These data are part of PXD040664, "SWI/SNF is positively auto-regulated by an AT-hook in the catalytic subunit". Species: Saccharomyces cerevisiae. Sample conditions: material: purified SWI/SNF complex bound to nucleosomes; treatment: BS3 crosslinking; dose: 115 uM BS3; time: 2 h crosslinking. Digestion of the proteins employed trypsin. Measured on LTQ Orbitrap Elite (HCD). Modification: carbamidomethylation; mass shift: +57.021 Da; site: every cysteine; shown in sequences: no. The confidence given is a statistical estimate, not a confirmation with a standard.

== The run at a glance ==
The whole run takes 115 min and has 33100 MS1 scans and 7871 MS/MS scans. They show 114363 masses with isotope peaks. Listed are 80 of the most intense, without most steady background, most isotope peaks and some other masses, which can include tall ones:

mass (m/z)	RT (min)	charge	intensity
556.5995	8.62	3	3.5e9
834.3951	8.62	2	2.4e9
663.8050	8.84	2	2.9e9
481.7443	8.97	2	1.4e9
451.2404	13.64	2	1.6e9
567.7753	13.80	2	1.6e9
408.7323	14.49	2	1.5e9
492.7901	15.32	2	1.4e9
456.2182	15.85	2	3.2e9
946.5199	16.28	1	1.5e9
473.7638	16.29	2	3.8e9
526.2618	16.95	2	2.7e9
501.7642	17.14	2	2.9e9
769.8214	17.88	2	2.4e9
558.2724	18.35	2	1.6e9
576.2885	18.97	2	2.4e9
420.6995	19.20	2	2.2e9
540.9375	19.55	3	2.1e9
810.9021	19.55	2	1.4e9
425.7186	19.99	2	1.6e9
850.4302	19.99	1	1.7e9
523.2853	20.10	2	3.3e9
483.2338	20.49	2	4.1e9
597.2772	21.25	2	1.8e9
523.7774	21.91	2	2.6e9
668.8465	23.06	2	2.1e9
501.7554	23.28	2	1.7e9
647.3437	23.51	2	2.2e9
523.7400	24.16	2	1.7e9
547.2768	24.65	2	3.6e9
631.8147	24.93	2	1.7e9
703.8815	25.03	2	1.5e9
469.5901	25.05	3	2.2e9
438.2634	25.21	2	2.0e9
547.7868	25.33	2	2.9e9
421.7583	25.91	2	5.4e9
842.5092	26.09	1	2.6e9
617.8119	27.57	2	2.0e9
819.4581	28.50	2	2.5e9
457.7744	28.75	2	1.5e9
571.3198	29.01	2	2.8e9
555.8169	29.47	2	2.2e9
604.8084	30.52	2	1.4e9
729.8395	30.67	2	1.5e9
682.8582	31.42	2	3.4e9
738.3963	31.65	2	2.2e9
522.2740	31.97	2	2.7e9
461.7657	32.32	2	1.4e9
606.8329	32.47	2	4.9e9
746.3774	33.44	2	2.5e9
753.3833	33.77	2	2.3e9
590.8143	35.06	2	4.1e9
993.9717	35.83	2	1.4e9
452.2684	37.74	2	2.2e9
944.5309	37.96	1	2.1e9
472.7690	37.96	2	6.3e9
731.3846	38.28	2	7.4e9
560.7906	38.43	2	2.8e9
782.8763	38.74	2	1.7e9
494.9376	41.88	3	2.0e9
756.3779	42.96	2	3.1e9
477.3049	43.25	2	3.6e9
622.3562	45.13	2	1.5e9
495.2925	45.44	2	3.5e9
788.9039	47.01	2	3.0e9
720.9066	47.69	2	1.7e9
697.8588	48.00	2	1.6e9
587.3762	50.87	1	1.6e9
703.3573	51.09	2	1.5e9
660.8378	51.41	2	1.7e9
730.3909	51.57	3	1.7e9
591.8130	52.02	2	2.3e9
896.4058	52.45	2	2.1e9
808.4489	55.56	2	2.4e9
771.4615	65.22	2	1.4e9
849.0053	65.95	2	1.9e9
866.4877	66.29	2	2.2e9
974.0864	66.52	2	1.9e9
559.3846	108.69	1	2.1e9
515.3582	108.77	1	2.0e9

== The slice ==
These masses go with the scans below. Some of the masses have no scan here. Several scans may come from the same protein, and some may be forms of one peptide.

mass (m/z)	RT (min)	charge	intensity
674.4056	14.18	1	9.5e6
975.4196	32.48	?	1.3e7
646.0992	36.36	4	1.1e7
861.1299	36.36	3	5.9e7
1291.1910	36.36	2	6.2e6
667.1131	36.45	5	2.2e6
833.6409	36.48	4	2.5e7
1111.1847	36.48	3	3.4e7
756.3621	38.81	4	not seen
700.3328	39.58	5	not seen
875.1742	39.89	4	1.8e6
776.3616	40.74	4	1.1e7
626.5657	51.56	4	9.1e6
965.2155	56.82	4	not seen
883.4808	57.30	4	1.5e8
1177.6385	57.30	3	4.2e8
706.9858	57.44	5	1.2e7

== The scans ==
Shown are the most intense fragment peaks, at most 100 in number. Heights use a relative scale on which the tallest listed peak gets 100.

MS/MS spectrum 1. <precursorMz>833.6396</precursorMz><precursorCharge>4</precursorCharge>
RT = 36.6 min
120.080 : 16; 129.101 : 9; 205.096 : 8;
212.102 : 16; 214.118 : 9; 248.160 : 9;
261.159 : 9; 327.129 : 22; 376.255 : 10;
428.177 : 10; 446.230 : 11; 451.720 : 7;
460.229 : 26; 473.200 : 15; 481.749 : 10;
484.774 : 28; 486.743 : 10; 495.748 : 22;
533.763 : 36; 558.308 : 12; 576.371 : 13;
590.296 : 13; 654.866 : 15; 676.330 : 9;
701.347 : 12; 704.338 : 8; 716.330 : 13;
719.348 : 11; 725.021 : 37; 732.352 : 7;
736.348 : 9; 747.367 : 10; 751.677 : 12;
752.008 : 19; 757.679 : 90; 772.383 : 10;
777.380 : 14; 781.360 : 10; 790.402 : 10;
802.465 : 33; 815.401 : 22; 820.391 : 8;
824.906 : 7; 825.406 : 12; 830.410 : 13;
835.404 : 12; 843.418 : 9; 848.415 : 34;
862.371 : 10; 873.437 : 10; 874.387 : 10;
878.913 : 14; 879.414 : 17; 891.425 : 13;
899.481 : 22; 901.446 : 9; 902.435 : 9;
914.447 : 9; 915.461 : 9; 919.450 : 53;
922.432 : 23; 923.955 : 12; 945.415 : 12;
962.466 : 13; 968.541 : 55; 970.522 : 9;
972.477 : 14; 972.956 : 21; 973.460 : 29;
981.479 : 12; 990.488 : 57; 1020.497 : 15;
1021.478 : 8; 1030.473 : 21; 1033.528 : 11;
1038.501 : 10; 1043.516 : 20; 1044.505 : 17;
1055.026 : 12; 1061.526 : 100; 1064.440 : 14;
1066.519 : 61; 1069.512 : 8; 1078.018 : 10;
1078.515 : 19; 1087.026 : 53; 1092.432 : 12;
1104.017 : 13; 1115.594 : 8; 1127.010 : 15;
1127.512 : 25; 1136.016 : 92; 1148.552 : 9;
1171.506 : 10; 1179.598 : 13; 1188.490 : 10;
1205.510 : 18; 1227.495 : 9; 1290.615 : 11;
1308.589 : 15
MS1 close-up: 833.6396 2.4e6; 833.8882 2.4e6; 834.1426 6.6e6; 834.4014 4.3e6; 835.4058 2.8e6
ID: VNTKEEFAAAPNDTSSGTNAM[Oxidation]LPS[Phospho]PESLKTK
P(correct): 99%
Source protein: SWI/SNF chromatin-remodeling complex subunit SNF5 (SNF5, P18480)
Assignments:
mz,ion
248.160,y2
376.255,y3
576.371,y5
802.465,y7
1066.519,y9
533.763,y9++
1179.598,y10
835.404,y15++
878.913,y16++
922.432,y17++
972.956,y18++
1030.473,y19++
1136.016,y21++
757.679,y21+++
781.360,y22+++
214.118,b2
701.347,b6
848.415,b7
919.450,b8
460.229,b8++
990.488,b9
495.748,b9++
1061.526,b10
129.101,y1-H2O
968.541,y9-H3PO4
484.774,y9-H3PO4++
873.437,y17-H3PO4++
923.955,y18-H3PO4++
981.479,y19-H3PO4++
1038.501,y20-H3PO4++
1087.026,y21-H3PO4++
1104.017,y21-CH4SO++
1127.010,y21-H2O++
1127.512,y21-NH3++
830.410,b7-H2O
901.446,b8-H2O
902.435,b8-NH3
451.720,b8-NH3++
972.477,b9-H2O
973.460,b9-NH3
486.743,b9-H2O++
1043.516,b10-H2O
1044.505,b10-NH3
1033.528,a10
212.102,int(PN)
327.129,int(PND)
428.177,int(PNDT)
120.080,Imm-F
879.414,y16++ isotope

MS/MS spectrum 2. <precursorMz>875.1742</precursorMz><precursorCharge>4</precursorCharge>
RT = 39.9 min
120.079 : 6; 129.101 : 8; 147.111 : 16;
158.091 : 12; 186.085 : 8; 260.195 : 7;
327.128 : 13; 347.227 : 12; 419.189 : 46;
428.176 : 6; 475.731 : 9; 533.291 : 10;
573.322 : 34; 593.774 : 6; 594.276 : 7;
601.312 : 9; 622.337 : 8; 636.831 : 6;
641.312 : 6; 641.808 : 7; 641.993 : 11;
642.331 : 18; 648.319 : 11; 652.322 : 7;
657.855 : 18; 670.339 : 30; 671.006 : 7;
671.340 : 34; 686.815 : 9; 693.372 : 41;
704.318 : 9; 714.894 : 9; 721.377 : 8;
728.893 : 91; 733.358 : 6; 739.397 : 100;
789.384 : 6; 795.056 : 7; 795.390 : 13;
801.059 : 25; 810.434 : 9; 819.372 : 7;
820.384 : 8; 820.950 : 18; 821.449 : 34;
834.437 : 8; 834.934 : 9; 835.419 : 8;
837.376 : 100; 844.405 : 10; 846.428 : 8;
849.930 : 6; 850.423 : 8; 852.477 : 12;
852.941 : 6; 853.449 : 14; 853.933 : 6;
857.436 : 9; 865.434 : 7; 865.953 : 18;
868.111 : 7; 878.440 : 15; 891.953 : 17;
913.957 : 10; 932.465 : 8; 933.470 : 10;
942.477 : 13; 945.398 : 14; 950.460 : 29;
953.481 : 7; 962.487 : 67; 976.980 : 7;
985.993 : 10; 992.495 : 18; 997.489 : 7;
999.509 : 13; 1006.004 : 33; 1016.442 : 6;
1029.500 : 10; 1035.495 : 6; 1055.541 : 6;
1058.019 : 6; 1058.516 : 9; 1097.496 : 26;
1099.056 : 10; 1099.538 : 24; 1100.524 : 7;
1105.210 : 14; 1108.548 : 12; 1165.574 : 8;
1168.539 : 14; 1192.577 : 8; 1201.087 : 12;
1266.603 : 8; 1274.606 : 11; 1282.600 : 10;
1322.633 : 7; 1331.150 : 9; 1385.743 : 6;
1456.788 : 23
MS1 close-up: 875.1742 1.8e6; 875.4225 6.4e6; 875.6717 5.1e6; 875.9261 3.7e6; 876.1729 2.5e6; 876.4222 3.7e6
ID: LPGKVNTKEEFAAAPNDTSSGTNAM[Oxidation]LPS[Phospho]PESLK
P(correct): 98%
Source protein: SWI/SNF chromatin-remodeling complex subunit SNF5 (SNF5, P18480)
Assignments:
mz,ion
147.111,y1
260.195,y2
347.227,y3
573.322,y5
837.376,y7
419.189,y7++
950.460,y8
475.731,y8++
1097.496,y9
1168.539,y10
622.337,b11++
657.855,b12++
1385.743,b13
693.372,b13++
1456.788,b14
728.893,b14++
834.437,b16++
891.953,b17++
942.477,b18++
985.993,b19++
1029.500,b20++
1058.019,b21++
1108.548,b22++
1165.574,b23++
1201.087,b24++
801.059,b24+++
1274.606,b25++
1331.150,b26++
129.101,y1-H2O
739.397,y7-H3PO4
819.372,y7-H2O
852.477,y8-H3PO4
932.465,y8-H2O
999.509,y9-H3PO4
933.470,b18-H2O++
976.980,b19-H2O++
1099.538,b22-H2O++
1192.577,b24-NH3++
1322.633,b26-NH3++
158.091,int(NA-CO)
186.085,int(NA)
327.128,int(PND)
428.176,int(PNDT)
120.079,Imm-F
834.934,b16++ isotope
1058.516,b21++ isotope

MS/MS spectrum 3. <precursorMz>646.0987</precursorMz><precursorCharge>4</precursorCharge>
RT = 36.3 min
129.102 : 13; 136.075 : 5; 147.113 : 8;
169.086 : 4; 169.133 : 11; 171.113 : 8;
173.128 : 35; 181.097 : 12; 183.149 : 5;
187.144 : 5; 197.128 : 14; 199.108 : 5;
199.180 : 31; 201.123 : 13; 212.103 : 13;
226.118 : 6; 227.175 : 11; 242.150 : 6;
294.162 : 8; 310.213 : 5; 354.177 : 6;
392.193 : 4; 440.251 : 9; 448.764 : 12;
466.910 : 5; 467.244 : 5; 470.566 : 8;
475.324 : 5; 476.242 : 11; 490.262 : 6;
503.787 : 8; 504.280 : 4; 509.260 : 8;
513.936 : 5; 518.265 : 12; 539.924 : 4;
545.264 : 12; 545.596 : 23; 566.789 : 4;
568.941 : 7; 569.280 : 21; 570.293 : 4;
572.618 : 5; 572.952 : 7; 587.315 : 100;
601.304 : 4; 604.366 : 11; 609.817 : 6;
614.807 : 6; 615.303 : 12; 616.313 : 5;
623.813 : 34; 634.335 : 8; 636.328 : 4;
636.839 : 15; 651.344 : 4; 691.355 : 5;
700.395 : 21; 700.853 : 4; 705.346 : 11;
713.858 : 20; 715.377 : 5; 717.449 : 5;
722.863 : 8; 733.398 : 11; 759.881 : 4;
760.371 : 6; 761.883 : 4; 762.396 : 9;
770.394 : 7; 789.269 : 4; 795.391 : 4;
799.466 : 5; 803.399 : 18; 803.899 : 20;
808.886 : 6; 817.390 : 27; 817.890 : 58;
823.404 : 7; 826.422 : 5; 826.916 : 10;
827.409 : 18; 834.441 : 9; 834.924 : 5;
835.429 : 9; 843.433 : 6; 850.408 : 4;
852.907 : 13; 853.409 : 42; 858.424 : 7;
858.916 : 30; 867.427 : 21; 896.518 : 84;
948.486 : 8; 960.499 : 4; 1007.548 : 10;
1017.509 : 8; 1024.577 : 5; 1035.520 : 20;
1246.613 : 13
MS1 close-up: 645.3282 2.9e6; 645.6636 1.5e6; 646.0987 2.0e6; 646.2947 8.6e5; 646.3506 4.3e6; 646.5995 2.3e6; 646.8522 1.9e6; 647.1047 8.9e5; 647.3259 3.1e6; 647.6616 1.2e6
ID: PIANHTVTNSPNPTLQPVIPGGAASK
P(correct): 99%
Source protein: SWI/SNF chromatin-remodeling complex subunit SNF5 (SNF5, P18480)
Assignments:
mz,ion
147.113,y1
490.262,y6
587.315,y7
294.162,y7++
700.395,y8
799.466,y9
896.518,y10
448.764,y10++
1024.577,y11
634.335,b6
733.398,b7
834.441,b8
948.486,b9
1035.520,b10
518.265,b10++
566.789,b11++
1246.613,b12
623.813,b12++
722.863,b14++
843.433,b16++
129.102,y1-H2O
570.293,y7-NH3
440.251,y10-NH3++
1007.548,y11-NH3
503.787,y11-H2O++
504.280,y11-NH3++
616.313,b6-H2O
1017.509,b10-H2O
509.260,b10-H2O++
614.807,b12-H2O++
615.303,b12-NH3++
713.858,b14-H2O++
770.394,b15-H2O++
834.924,b16-NH3++
183.149,a2
169.133,int(PV-CO)
171.113,int(PT-CO)
173.128,int(TV-CO)
181.097,int(PT-H2O)
197.128,int(PV)
199.108,int(PT)
201.123,int(TV)
212.103,int(PN)
226.118,int(QP)
242.150,int(LQ)
310.213,int(PVI)
354.177,int(PGGAA)
651.344,int(PNPTLQ)
835.429,b16-NH3++ isotope

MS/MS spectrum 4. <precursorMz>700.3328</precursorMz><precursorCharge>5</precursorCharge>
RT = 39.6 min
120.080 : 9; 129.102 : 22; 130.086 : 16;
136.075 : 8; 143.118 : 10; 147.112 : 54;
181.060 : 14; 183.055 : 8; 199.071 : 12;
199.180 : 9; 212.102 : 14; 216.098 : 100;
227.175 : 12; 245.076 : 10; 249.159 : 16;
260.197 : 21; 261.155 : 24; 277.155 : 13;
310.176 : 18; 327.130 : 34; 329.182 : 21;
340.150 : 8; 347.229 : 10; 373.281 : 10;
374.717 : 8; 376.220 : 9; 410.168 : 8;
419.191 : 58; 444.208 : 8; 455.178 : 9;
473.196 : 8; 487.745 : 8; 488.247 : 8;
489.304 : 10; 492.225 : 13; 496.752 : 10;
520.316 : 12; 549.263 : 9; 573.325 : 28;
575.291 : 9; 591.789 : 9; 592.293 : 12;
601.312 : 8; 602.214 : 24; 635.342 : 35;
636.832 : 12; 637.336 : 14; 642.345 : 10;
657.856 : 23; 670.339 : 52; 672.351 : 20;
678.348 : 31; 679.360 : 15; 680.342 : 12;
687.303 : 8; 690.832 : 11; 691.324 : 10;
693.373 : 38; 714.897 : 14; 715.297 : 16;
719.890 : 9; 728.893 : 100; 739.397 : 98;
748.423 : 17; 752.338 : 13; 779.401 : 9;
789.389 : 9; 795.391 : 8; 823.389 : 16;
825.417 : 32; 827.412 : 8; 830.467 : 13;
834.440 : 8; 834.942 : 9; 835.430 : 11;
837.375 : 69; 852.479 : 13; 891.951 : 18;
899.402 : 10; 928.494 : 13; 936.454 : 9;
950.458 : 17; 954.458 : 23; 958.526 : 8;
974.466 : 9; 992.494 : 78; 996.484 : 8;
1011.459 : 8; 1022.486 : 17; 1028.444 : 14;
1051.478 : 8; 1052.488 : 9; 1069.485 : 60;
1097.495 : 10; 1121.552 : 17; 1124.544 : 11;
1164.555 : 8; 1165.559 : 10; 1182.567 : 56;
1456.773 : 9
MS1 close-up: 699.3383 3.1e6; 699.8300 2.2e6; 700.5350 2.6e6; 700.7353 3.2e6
Same neutral mass as scan 2, in a different charge state and at about the same time. Shared peaks include scan 2's y1, y2, y3, y5, y7, y7++, y8 and y9.
ID: LPGKVNTKEEFAAAPNDTSSGTNAM[Oxidation]LPS[Phospho]PESLK
P(correct): 90%
Source protein: SWI/SNF chromatin-remodeling complex subunit SNF5 (SNF5, P18480)
Assignments:
mz,ion
147.112,y1
260.197,y2
347.229,y3
573.325,y5
837.375,y7
419.191,y7++
950.458,y8
1097.495,y9
657.856,b12++
693.373,b13++
1456.773,b14
728.893,b14++
834.440,b16++
891.951,b17++
1165.559,b23++
129.102,y1-H2O
130.086,y1-NH3
642.345,y6-H3PO4
739.397,y7-H3PO4
852.479,y8-H3PO4
719.890,b14-H2O++
327.130,int(PND)
120.080,Imm-F
834.942,b16++ isotope

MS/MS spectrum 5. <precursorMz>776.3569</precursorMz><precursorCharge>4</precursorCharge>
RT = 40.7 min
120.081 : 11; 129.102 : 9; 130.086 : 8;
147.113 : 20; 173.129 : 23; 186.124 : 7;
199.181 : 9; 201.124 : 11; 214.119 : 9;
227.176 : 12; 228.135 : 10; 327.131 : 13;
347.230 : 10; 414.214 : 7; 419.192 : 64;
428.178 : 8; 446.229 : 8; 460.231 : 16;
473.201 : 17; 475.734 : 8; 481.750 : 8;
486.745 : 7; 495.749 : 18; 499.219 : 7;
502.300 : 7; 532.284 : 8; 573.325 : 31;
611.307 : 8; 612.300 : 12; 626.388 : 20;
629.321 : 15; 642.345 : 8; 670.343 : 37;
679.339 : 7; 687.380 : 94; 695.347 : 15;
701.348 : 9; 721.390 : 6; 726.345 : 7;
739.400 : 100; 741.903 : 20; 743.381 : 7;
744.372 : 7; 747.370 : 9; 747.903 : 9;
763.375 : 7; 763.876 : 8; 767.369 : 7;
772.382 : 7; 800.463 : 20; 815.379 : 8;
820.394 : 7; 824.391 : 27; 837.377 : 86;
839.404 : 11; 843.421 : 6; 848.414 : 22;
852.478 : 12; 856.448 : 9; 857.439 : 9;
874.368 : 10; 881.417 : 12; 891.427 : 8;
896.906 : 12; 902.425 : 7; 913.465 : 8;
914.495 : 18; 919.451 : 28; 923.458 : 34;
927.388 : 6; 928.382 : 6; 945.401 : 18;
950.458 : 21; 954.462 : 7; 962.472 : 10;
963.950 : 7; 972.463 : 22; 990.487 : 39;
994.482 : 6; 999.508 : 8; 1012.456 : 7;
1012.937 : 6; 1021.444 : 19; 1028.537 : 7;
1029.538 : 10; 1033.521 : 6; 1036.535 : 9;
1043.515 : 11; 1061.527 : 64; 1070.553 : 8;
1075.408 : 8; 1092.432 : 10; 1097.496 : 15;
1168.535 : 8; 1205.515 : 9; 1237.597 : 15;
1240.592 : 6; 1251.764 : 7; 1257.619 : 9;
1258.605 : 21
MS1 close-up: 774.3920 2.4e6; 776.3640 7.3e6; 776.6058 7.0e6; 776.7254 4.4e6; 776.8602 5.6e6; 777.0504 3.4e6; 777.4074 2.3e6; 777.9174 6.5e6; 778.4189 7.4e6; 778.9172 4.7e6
Relative to scan 1, this peptide measures about 229.13 Da lighter. The peaks in common include scan 1's b2, b6, b7, b8, b8++, b9, b9++ and b10. Shifted by that mass, divided by the ion's charge: that scan's y7 to 573.325 (y5 here), y9 to 837.377 (y7 here), y9++ to 419.192 (y7++ here), y10 to 950.458 (y8 here), y21++ to 1021.444 (y19++ here).
ID: VNTKEEFAAAPNDTSSGTNAM[Oxidation]LPS[Phospho]PESLK
P(correct): 99%
Source protein: SWI/SNF chromatin-remodeling complex subunit SNF5 (SNF5, P18480)
Assignments:
mz,ion
147.113,y1
347.230,y3
573.325,y5
837.377,y7
419.192,y7++
950.458,y8
475.734,y8++
1097.496,y9
1168.535,y10
1021.444,y19++
214.119,b2
701.348,b6
848.414,b7
919.451,b8
460.231,b8++
990.487,b9
495.749,b9++
1061.527,b10
129.102,y1-H2O
130.086,y1-NH3
642.345,y6-H3PO4
739.400,y7-H3PO4
852.478,y8-H3PO4
1070.553,y10-H3PO4
1012.937,y19-NH3++
902.425,b8-NH3
486.745,b9-H2O++
1043.515,b10-H2O
186.124,a2
173.129,int(SL-CO)
201.124,int(SL)
327.131,int(PND)
428.178,int(PNDT)
120.081,Imm-F

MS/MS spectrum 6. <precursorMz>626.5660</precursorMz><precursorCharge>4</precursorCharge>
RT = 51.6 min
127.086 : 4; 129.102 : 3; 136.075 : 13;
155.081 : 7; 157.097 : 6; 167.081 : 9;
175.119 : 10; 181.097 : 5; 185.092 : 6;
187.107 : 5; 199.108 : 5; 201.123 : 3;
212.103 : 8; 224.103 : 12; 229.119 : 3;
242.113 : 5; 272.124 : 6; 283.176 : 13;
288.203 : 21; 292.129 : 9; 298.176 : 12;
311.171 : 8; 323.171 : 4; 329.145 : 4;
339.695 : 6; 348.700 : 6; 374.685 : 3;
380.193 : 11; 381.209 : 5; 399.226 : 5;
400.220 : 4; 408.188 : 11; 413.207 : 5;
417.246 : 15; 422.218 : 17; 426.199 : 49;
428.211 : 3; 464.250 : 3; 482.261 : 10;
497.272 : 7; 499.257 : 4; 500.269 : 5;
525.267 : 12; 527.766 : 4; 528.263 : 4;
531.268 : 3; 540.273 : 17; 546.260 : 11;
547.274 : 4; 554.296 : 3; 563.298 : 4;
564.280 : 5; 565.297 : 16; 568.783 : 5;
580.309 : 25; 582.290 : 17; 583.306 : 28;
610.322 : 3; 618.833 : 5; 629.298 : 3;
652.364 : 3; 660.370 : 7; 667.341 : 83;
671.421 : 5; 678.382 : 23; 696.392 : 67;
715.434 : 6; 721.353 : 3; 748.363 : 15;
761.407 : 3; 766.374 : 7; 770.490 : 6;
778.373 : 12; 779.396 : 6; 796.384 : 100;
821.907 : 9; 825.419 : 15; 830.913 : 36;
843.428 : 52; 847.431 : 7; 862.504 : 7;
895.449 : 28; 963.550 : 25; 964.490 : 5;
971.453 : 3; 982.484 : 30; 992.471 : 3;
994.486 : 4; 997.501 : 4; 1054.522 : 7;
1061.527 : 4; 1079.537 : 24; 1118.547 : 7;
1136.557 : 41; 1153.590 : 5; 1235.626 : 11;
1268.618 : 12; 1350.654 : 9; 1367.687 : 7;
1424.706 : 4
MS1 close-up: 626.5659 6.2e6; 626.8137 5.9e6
ID: TPVPSTLM[Oxidation]PGGVDVGPSVESYELR
P(correct): 95%
Competing matches: PTVPSTLM[Oxidation]PGGVDVGPSVESYELR [5%]
The order of two neighbouring residues is in doubt.
Source protein: SWI/SNF chromatin-remodeling complex subunit SNF5 (SNF5, P18480)
Assignments (first sequence):
mz,ion
175.119,y1
288.203,y2
417.246,y3
580.309,y4
667.341,y5
796.384,y6
895.449,y7
982.484,y8
1079.537,y9
540.273,y9++
1136.557,y10
568.783,y10++
1235.626,y11
1350.654,y12
830.913,y16++
199.108,b2
298.176,b3
482.261,b5
583.306,b6
696.392,b7
843.428,b8
997.501,b10
1054.522,b11
1153.590,b12
1268.618,b13
1367.687,b14
1424.706,b15
400.220,y3-NH3
778.373,y6-H2O
1061.527,y9-H2O
531.268,y9-H2O++
1118.547,y10-H2O
821.907,y16-H2O++
181.097,b2-H2O
464.250,b5-H2O
565.297,b6-H2O
678.382,b7-H2O
825.419,b8-H2O
127.086,int(PG-CO)
129.102,int(GV-CO)
155.081,int(PG)
157.097,int(GV)
167.081,int(PS-H2O)
185.092,int(PS)
187.107,int(SV)
201.123,int(VE-CO)
212.103,int(PGG)
224.103,int(GPS-H2O)
229.119,int(VE)
242.113,int(GPS)
272.124,int(GVD)
311.171,int(PGGV)
329.145,int(GGVD)
399.226,int(PSTL)
426.199,int(PGGVD)
525.267,int(PGGVDV)
546.260,int(PSTLM[Oxidation])
136.075,Imm-Y

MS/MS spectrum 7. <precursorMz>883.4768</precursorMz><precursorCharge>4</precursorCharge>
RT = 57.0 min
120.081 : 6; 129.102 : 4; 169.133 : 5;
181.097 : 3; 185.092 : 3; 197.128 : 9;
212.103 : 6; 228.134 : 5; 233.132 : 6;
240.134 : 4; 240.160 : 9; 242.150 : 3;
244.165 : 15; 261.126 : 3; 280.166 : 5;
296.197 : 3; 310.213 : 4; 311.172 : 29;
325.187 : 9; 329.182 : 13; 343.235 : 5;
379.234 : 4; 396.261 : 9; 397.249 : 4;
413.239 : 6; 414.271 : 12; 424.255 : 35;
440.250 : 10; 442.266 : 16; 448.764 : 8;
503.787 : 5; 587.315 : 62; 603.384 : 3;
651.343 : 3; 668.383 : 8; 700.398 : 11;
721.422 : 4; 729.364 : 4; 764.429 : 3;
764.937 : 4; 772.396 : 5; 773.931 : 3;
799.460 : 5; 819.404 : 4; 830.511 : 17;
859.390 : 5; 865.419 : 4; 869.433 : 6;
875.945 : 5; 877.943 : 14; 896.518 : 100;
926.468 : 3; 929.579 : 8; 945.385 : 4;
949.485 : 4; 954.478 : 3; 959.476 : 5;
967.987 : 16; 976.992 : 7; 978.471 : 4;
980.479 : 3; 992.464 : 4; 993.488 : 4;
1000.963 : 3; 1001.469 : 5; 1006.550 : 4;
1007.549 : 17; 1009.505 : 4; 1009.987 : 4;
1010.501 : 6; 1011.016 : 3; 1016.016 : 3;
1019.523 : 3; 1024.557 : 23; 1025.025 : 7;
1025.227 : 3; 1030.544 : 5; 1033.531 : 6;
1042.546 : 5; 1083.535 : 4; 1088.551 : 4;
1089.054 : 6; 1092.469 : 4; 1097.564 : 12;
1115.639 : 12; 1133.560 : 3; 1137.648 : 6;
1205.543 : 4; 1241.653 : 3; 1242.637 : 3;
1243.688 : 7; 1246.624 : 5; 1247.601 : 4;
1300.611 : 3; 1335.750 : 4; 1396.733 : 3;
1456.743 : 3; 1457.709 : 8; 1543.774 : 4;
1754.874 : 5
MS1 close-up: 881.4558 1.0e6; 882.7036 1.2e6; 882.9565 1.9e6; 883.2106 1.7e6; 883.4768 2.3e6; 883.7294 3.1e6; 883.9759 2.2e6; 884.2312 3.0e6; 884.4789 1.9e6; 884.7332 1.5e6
Against scan 3, the neutral mass is about 949.51 Da heavier. Shared peaks include scan 3's y7, y8, y9, y10 and y10++.
ID: AGVTIPSIPNPIANHTVTNSPNPTLQPVIPGGAASK
P(correct): 90%
Source protein: SWI/SNF chromatin-remodeling complex subunit SNF5 (SNF5, P18480)
Assignments:
mz,ion
587.315,y7
700.398,y8
799.460,y9
896.518,y10
448.764,y10++
1137.648,y12
1335.750,y14
668.383,y14++
773.931,y16++
1396.733,y28++
1030.544,y31+++
228.134,b3
329.182,b4
442.266,b5
129.102,y1-H2O
440.250,y10-NH3++
1006.550,y11-H2O
1007.549,y11-NH3
503.787,y11-H2O++
764.937,y16-H2O++
311.172,b4-H2O
424.255,b5-H2O
721.422,b8-H2O
414.271,a5
169.133,int(PV-CO)
185.092,int(PS)
197.128,int(PV)
212.103,int(PN)
242.150,int(LQ)
310.213,int(PVI)
325.187,int(IPN)
651.343,int(PNPTLQ)

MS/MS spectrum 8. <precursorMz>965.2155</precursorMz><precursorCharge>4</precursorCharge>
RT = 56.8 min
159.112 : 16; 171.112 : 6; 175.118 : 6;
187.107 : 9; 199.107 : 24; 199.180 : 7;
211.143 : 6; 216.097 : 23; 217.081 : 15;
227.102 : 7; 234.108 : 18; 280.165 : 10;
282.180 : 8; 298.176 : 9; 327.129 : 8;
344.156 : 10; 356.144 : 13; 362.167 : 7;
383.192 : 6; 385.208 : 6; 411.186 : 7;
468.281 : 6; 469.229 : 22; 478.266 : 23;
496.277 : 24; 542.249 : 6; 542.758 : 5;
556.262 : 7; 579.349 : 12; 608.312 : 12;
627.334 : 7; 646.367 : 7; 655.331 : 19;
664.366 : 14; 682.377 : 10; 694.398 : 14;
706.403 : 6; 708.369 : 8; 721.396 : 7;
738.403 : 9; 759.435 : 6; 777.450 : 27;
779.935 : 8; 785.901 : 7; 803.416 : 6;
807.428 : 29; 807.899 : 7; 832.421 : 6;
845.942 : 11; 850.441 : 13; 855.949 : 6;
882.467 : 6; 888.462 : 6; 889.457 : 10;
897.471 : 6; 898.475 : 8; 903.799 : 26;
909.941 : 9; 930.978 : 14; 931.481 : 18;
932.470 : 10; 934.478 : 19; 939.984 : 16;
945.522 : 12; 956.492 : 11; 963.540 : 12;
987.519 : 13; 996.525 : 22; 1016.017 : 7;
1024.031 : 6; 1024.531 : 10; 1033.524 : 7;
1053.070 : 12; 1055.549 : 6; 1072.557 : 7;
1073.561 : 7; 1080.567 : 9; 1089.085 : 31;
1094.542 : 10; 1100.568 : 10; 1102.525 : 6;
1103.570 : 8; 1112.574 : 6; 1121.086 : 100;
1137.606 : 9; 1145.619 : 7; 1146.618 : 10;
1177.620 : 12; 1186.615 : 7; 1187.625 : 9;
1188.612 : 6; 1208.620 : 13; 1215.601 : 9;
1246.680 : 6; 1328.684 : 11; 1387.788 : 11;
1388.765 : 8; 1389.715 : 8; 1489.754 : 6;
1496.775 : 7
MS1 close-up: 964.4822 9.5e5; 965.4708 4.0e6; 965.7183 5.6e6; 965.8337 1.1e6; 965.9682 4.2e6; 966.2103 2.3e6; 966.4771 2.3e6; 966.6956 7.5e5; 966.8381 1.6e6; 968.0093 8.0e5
ID: SVPTPSLPIAPPVAPHDSEATLLTNSNN[Deamidated]GSSNNNTQNT
P(correct): 30%
Competing matches: SVPTPSLPIAPPVAPHDSEATLLTN[Deamidated]SNNGSSNNNTQNT [5%]; SVPTPSLPIAPPVAPHDSEATLLTNSN[Deamidated]NGSSNNNTQNT [5%]; SVPTPSLPIAPPVAPHDSEATLLTNSNNGSSN[Deamidated]NNTQNT [5%]
Source protein: SWI/SNF chromatin-remodeling complex subunit SNF5 (SNF5, P18480), if the peptide is right
Assignments (first sequence):
mz,ion
234.108,y2
362.167,y3
187.107,b2
385.208,b4
682.377,b7
963.540,b10
882.467,b18++
216.097,y2-H2O
217.081,y2-NH3
344.156,y3-H2O
664.366,b7-H2O
1024.031,b21-H2O++
1080.567,b22-H2O++
1187.625,b24-H2O++
159.112,a2
1024.531,b21-H2O++ isotope

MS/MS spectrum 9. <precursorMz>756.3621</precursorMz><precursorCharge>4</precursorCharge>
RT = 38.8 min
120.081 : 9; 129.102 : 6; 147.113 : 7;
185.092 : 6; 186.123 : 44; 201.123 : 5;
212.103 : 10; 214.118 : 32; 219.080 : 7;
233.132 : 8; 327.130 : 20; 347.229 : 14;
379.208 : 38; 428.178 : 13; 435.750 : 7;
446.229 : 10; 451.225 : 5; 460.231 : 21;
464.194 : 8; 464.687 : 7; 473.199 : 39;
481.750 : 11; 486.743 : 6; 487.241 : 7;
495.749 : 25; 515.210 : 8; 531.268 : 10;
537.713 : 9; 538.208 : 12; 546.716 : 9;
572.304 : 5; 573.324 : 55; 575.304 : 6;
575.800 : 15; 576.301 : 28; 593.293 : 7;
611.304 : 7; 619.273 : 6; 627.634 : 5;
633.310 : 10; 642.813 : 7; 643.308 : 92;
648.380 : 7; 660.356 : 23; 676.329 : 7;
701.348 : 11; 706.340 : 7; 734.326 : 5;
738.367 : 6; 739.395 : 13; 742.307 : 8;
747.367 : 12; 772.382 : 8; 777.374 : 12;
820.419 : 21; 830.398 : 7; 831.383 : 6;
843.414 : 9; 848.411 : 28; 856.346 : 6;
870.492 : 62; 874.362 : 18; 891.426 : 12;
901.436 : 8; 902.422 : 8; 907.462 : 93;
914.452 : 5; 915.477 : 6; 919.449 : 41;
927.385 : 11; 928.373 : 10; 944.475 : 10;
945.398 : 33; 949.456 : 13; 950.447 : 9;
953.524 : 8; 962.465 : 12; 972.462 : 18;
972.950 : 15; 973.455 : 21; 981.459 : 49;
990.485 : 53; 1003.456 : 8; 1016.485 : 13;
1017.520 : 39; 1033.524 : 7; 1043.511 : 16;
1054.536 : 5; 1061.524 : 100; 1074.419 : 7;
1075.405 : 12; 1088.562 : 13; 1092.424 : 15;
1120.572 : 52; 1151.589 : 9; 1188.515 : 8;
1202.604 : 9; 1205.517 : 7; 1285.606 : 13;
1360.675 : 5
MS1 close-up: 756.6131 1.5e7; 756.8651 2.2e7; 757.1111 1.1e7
Against scan 5, the neutral mass is about 79.98 Da lighter. Recurring here: scan 5's b8, b8++, b9, b9++, b10, y1, y3 and y5. Shifted by that mass, divided by the ion's charge: that scan's y7++ to 379.208, y8 to 870.492, y8++ to 435.750, y9 to 1017.520, y10 to 1088.562.
ID: VNTKEEFAAAPNDTSSGTNAM[Oxidation]LPSPESLK
P(correct): 99%
Source protein: SWI/SNF chromatin-remodeling complex subunit SNF5 (SNF5, P18480)
Assignments:
mz,ion
147.113,y1
347.229,y3
573.324,y5
660.356,y6
379.208,y7++
870.492,y8
435.750,y8++
1017.520,y9
1088.562,y10
1202.604,y11
1360.675,y13
981.459,y19++
214.118,b2
572.304,b5
701.348,b6
848.411,b7
919.449,b8
460.231,b8++
990.485,b9
495.749,b9++
1061.524,b10
531.268,b10++
1003.456,b20++
129.102,y1-H2O
739.395,y7-H2O
953.524,y9-CH4SO
593.293,y11-NH3++
949.456,y19-CH4SO++
972.950,y19-NH3++
830.398,b7-H2O
831.383,b7-NH3
901.436,b8-H2O
902.422,b8-NH3
451.225,b8-H2O++
973.455,b9-NH3
486.743,b9-H2O++
487.241,b9-NH3++
1043.511,b10-H2O
186.123,a2
820.419,a7
1033.524,a10
185.092,int(PS)
201.123,int(SL)
212.103,int(PN)
219.080,int(AM[Oxidation])
327.130,int(PND)
428.178,int(PNDT)
515.210,int(PNDTS)
611.304,int(PSPESL)
120.081,Imm-F

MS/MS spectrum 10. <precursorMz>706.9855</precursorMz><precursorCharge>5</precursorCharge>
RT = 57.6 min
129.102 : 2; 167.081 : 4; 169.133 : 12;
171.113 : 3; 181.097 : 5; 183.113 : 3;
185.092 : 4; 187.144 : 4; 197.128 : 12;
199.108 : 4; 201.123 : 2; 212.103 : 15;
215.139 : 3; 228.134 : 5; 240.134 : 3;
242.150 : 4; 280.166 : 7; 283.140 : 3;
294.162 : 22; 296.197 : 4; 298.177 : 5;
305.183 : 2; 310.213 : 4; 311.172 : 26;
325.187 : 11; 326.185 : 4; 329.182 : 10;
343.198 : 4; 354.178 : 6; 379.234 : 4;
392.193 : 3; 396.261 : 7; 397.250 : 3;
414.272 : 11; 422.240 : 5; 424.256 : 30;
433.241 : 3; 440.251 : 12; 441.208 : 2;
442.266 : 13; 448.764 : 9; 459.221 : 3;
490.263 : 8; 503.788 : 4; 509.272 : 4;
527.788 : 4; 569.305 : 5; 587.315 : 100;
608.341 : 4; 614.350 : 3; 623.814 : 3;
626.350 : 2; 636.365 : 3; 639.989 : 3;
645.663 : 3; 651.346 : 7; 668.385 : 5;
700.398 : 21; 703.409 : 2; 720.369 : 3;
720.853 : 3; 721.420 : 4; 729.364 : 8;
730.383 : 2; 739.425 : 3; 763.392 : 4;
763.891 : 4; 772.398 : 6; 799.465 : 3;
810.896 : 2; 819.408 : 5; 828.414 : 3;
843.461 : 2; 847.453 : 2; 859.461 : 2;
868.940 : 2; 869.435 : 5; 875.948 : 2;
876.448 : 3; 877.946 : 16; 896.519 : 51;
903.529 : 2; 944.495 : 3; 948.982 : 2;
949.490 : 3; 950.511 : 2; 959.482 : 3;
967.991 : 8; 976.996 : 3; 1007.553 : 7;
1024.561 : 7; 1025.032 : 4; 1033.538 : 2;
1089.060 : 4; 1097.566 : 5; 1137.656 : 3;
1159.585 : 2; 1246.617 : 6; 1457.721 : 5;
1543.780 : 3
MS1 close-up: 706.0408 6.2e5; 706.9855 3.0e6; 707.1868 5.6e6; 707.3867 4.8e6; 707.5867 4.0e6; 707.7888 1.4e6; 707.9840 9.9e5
The same neutral mass as scan 7, in a different charge state. The peaks in common include that scan's b5, y7, y8, y9, y10, y10++, y12 and y14++.
ID: AGVTIPSIPNPIANHTVTNSPNPTLQPVIPGGAASK
P(correct): 90%
Source protein: SWI/SNF chromatin-remodeling complex subunit SNF5 (SNF5, P18480)
Assignments:
mz,ion
305.183,y3
433.241,y5
490.263,y6
587.315,y7
294.162,y7++
700.398,y8
799.465,y9
896.519,y10
448.764,y10++
1137.656,y12
668.385,y14++
228.134,b3
329.182,b4
442.266,b5
626.350,b7
129.102,y1-H2O
569.305,y7-H2O
440.251,y10-NH3++
1007.553,y11-NH3
503.788,y11-H2O++
311.172,b4-H2O
424.256,b5-H2O
608.341,b7-H2O
721.420,b8-H2O
414.272,a5
167.081,int(PS-H2O)
169.133,int(PV-CO)
171.113,int(PT-CO)
181.097,int(PT-H2O)
183.113,int(VT-H2O)
185.092,int(PS)
187.144,int(TI-CO)
197.128,int(PV)
199.108,int(PT)
201.123,int(VT)
212.103,int(PN)
215.139,int(TI)
242.150,int(LQ)
280.166,int(IPS-H2O)
283.140,int(PGGA)
298.177,int(IPS)
310.213,int(PVI)
325.187,int(IPN)
343.198,int(TLQ)
354.178,int(PGGAA)
422.240,int(IPNP)
441.208,int(PGGAAS)
509.272,int(PSIPN)
651.346,int(PNPTLQ)

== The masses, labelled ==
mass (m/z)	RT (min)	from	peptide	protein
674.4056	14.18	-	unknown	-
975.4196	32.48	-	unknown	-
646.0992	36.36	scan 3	PIANHTVTNSPNPTLQPVIPGGAASK	SNF5
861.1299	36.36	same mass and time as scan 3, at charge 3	PIANHTVTNSPNPTLQPVIPGGAASK	SNF5
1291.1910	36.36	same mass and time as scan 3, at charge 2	PIANHTVTNSPNPTLQPVIPGGAASK	SNF5
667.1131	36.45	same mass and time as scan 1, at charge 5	VNTKEEFAAAPNDTSSGTNAM[Oxidation]LPS[Phospho]PESLKTK	SNF5
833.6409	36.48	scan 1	VNTKEEFAAAPNDTSSGTNAM[Oxidation]LPS[Phospho]PESLKTK	SNF5
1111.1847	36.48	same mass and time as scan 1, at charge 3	VNTKEEFAAAPNDTSSGTNAM[Oxidation]LPS[Phospho]PESLKTK	SNF5
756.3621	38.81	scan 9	VNTKEEFAAAPNDTSSGTNAM[Oxidation]LPSPESLK	SNF5
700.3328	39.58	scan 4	LPGKVNTKEEFAAAPNDTSSGTNAM[Oxidation]LPS[Phospho]PESLK	SNF5
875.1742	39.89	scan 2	LPGKVNTKEEFAAAPNDTSSGTNAM[Oxidation]LPS[Phospho]PESLK	SNF5
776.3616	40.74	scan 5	VNTKEEFAAAPNDTSSGTNAM[Oxidation]LPS[Phospho]PESLK	SNF5
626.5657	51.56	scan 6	TPVPSTLM[Oxidation]PGGVDVGPSVESYELR	SNF5
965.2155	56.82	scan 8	SVPTPSLPIAPPVAPHDSEATLLTNSNN[Deamidated]GSSNNNTQNT (only a guess)	SNF5, if the peptide is right
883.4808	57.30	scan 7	AGVTIPSIPNPIANHTVTNSPNPTLQPVIPGGAASK	SNF5
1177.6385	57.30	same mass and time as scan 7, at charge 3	AGVTIPSIPNPIANHTVTNSPNPTLQPVIPGGAASK	SNF5
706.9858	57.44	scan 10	AGVTIPSIPNPIANHTVTNSPNPTLQPVIPGGAASK	SNF5

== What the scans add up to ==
- Scans 1, 2, 3, 4, 5, 6, 7, 9 and 10: 6 peptides of SWI/SNF chromatin-remodeling complex subunit SNF5 (SNF5, P18480). These scans cover residues 732-755, 791-825 and 832-867 of its 905 residues. Scan 8 may belong here too.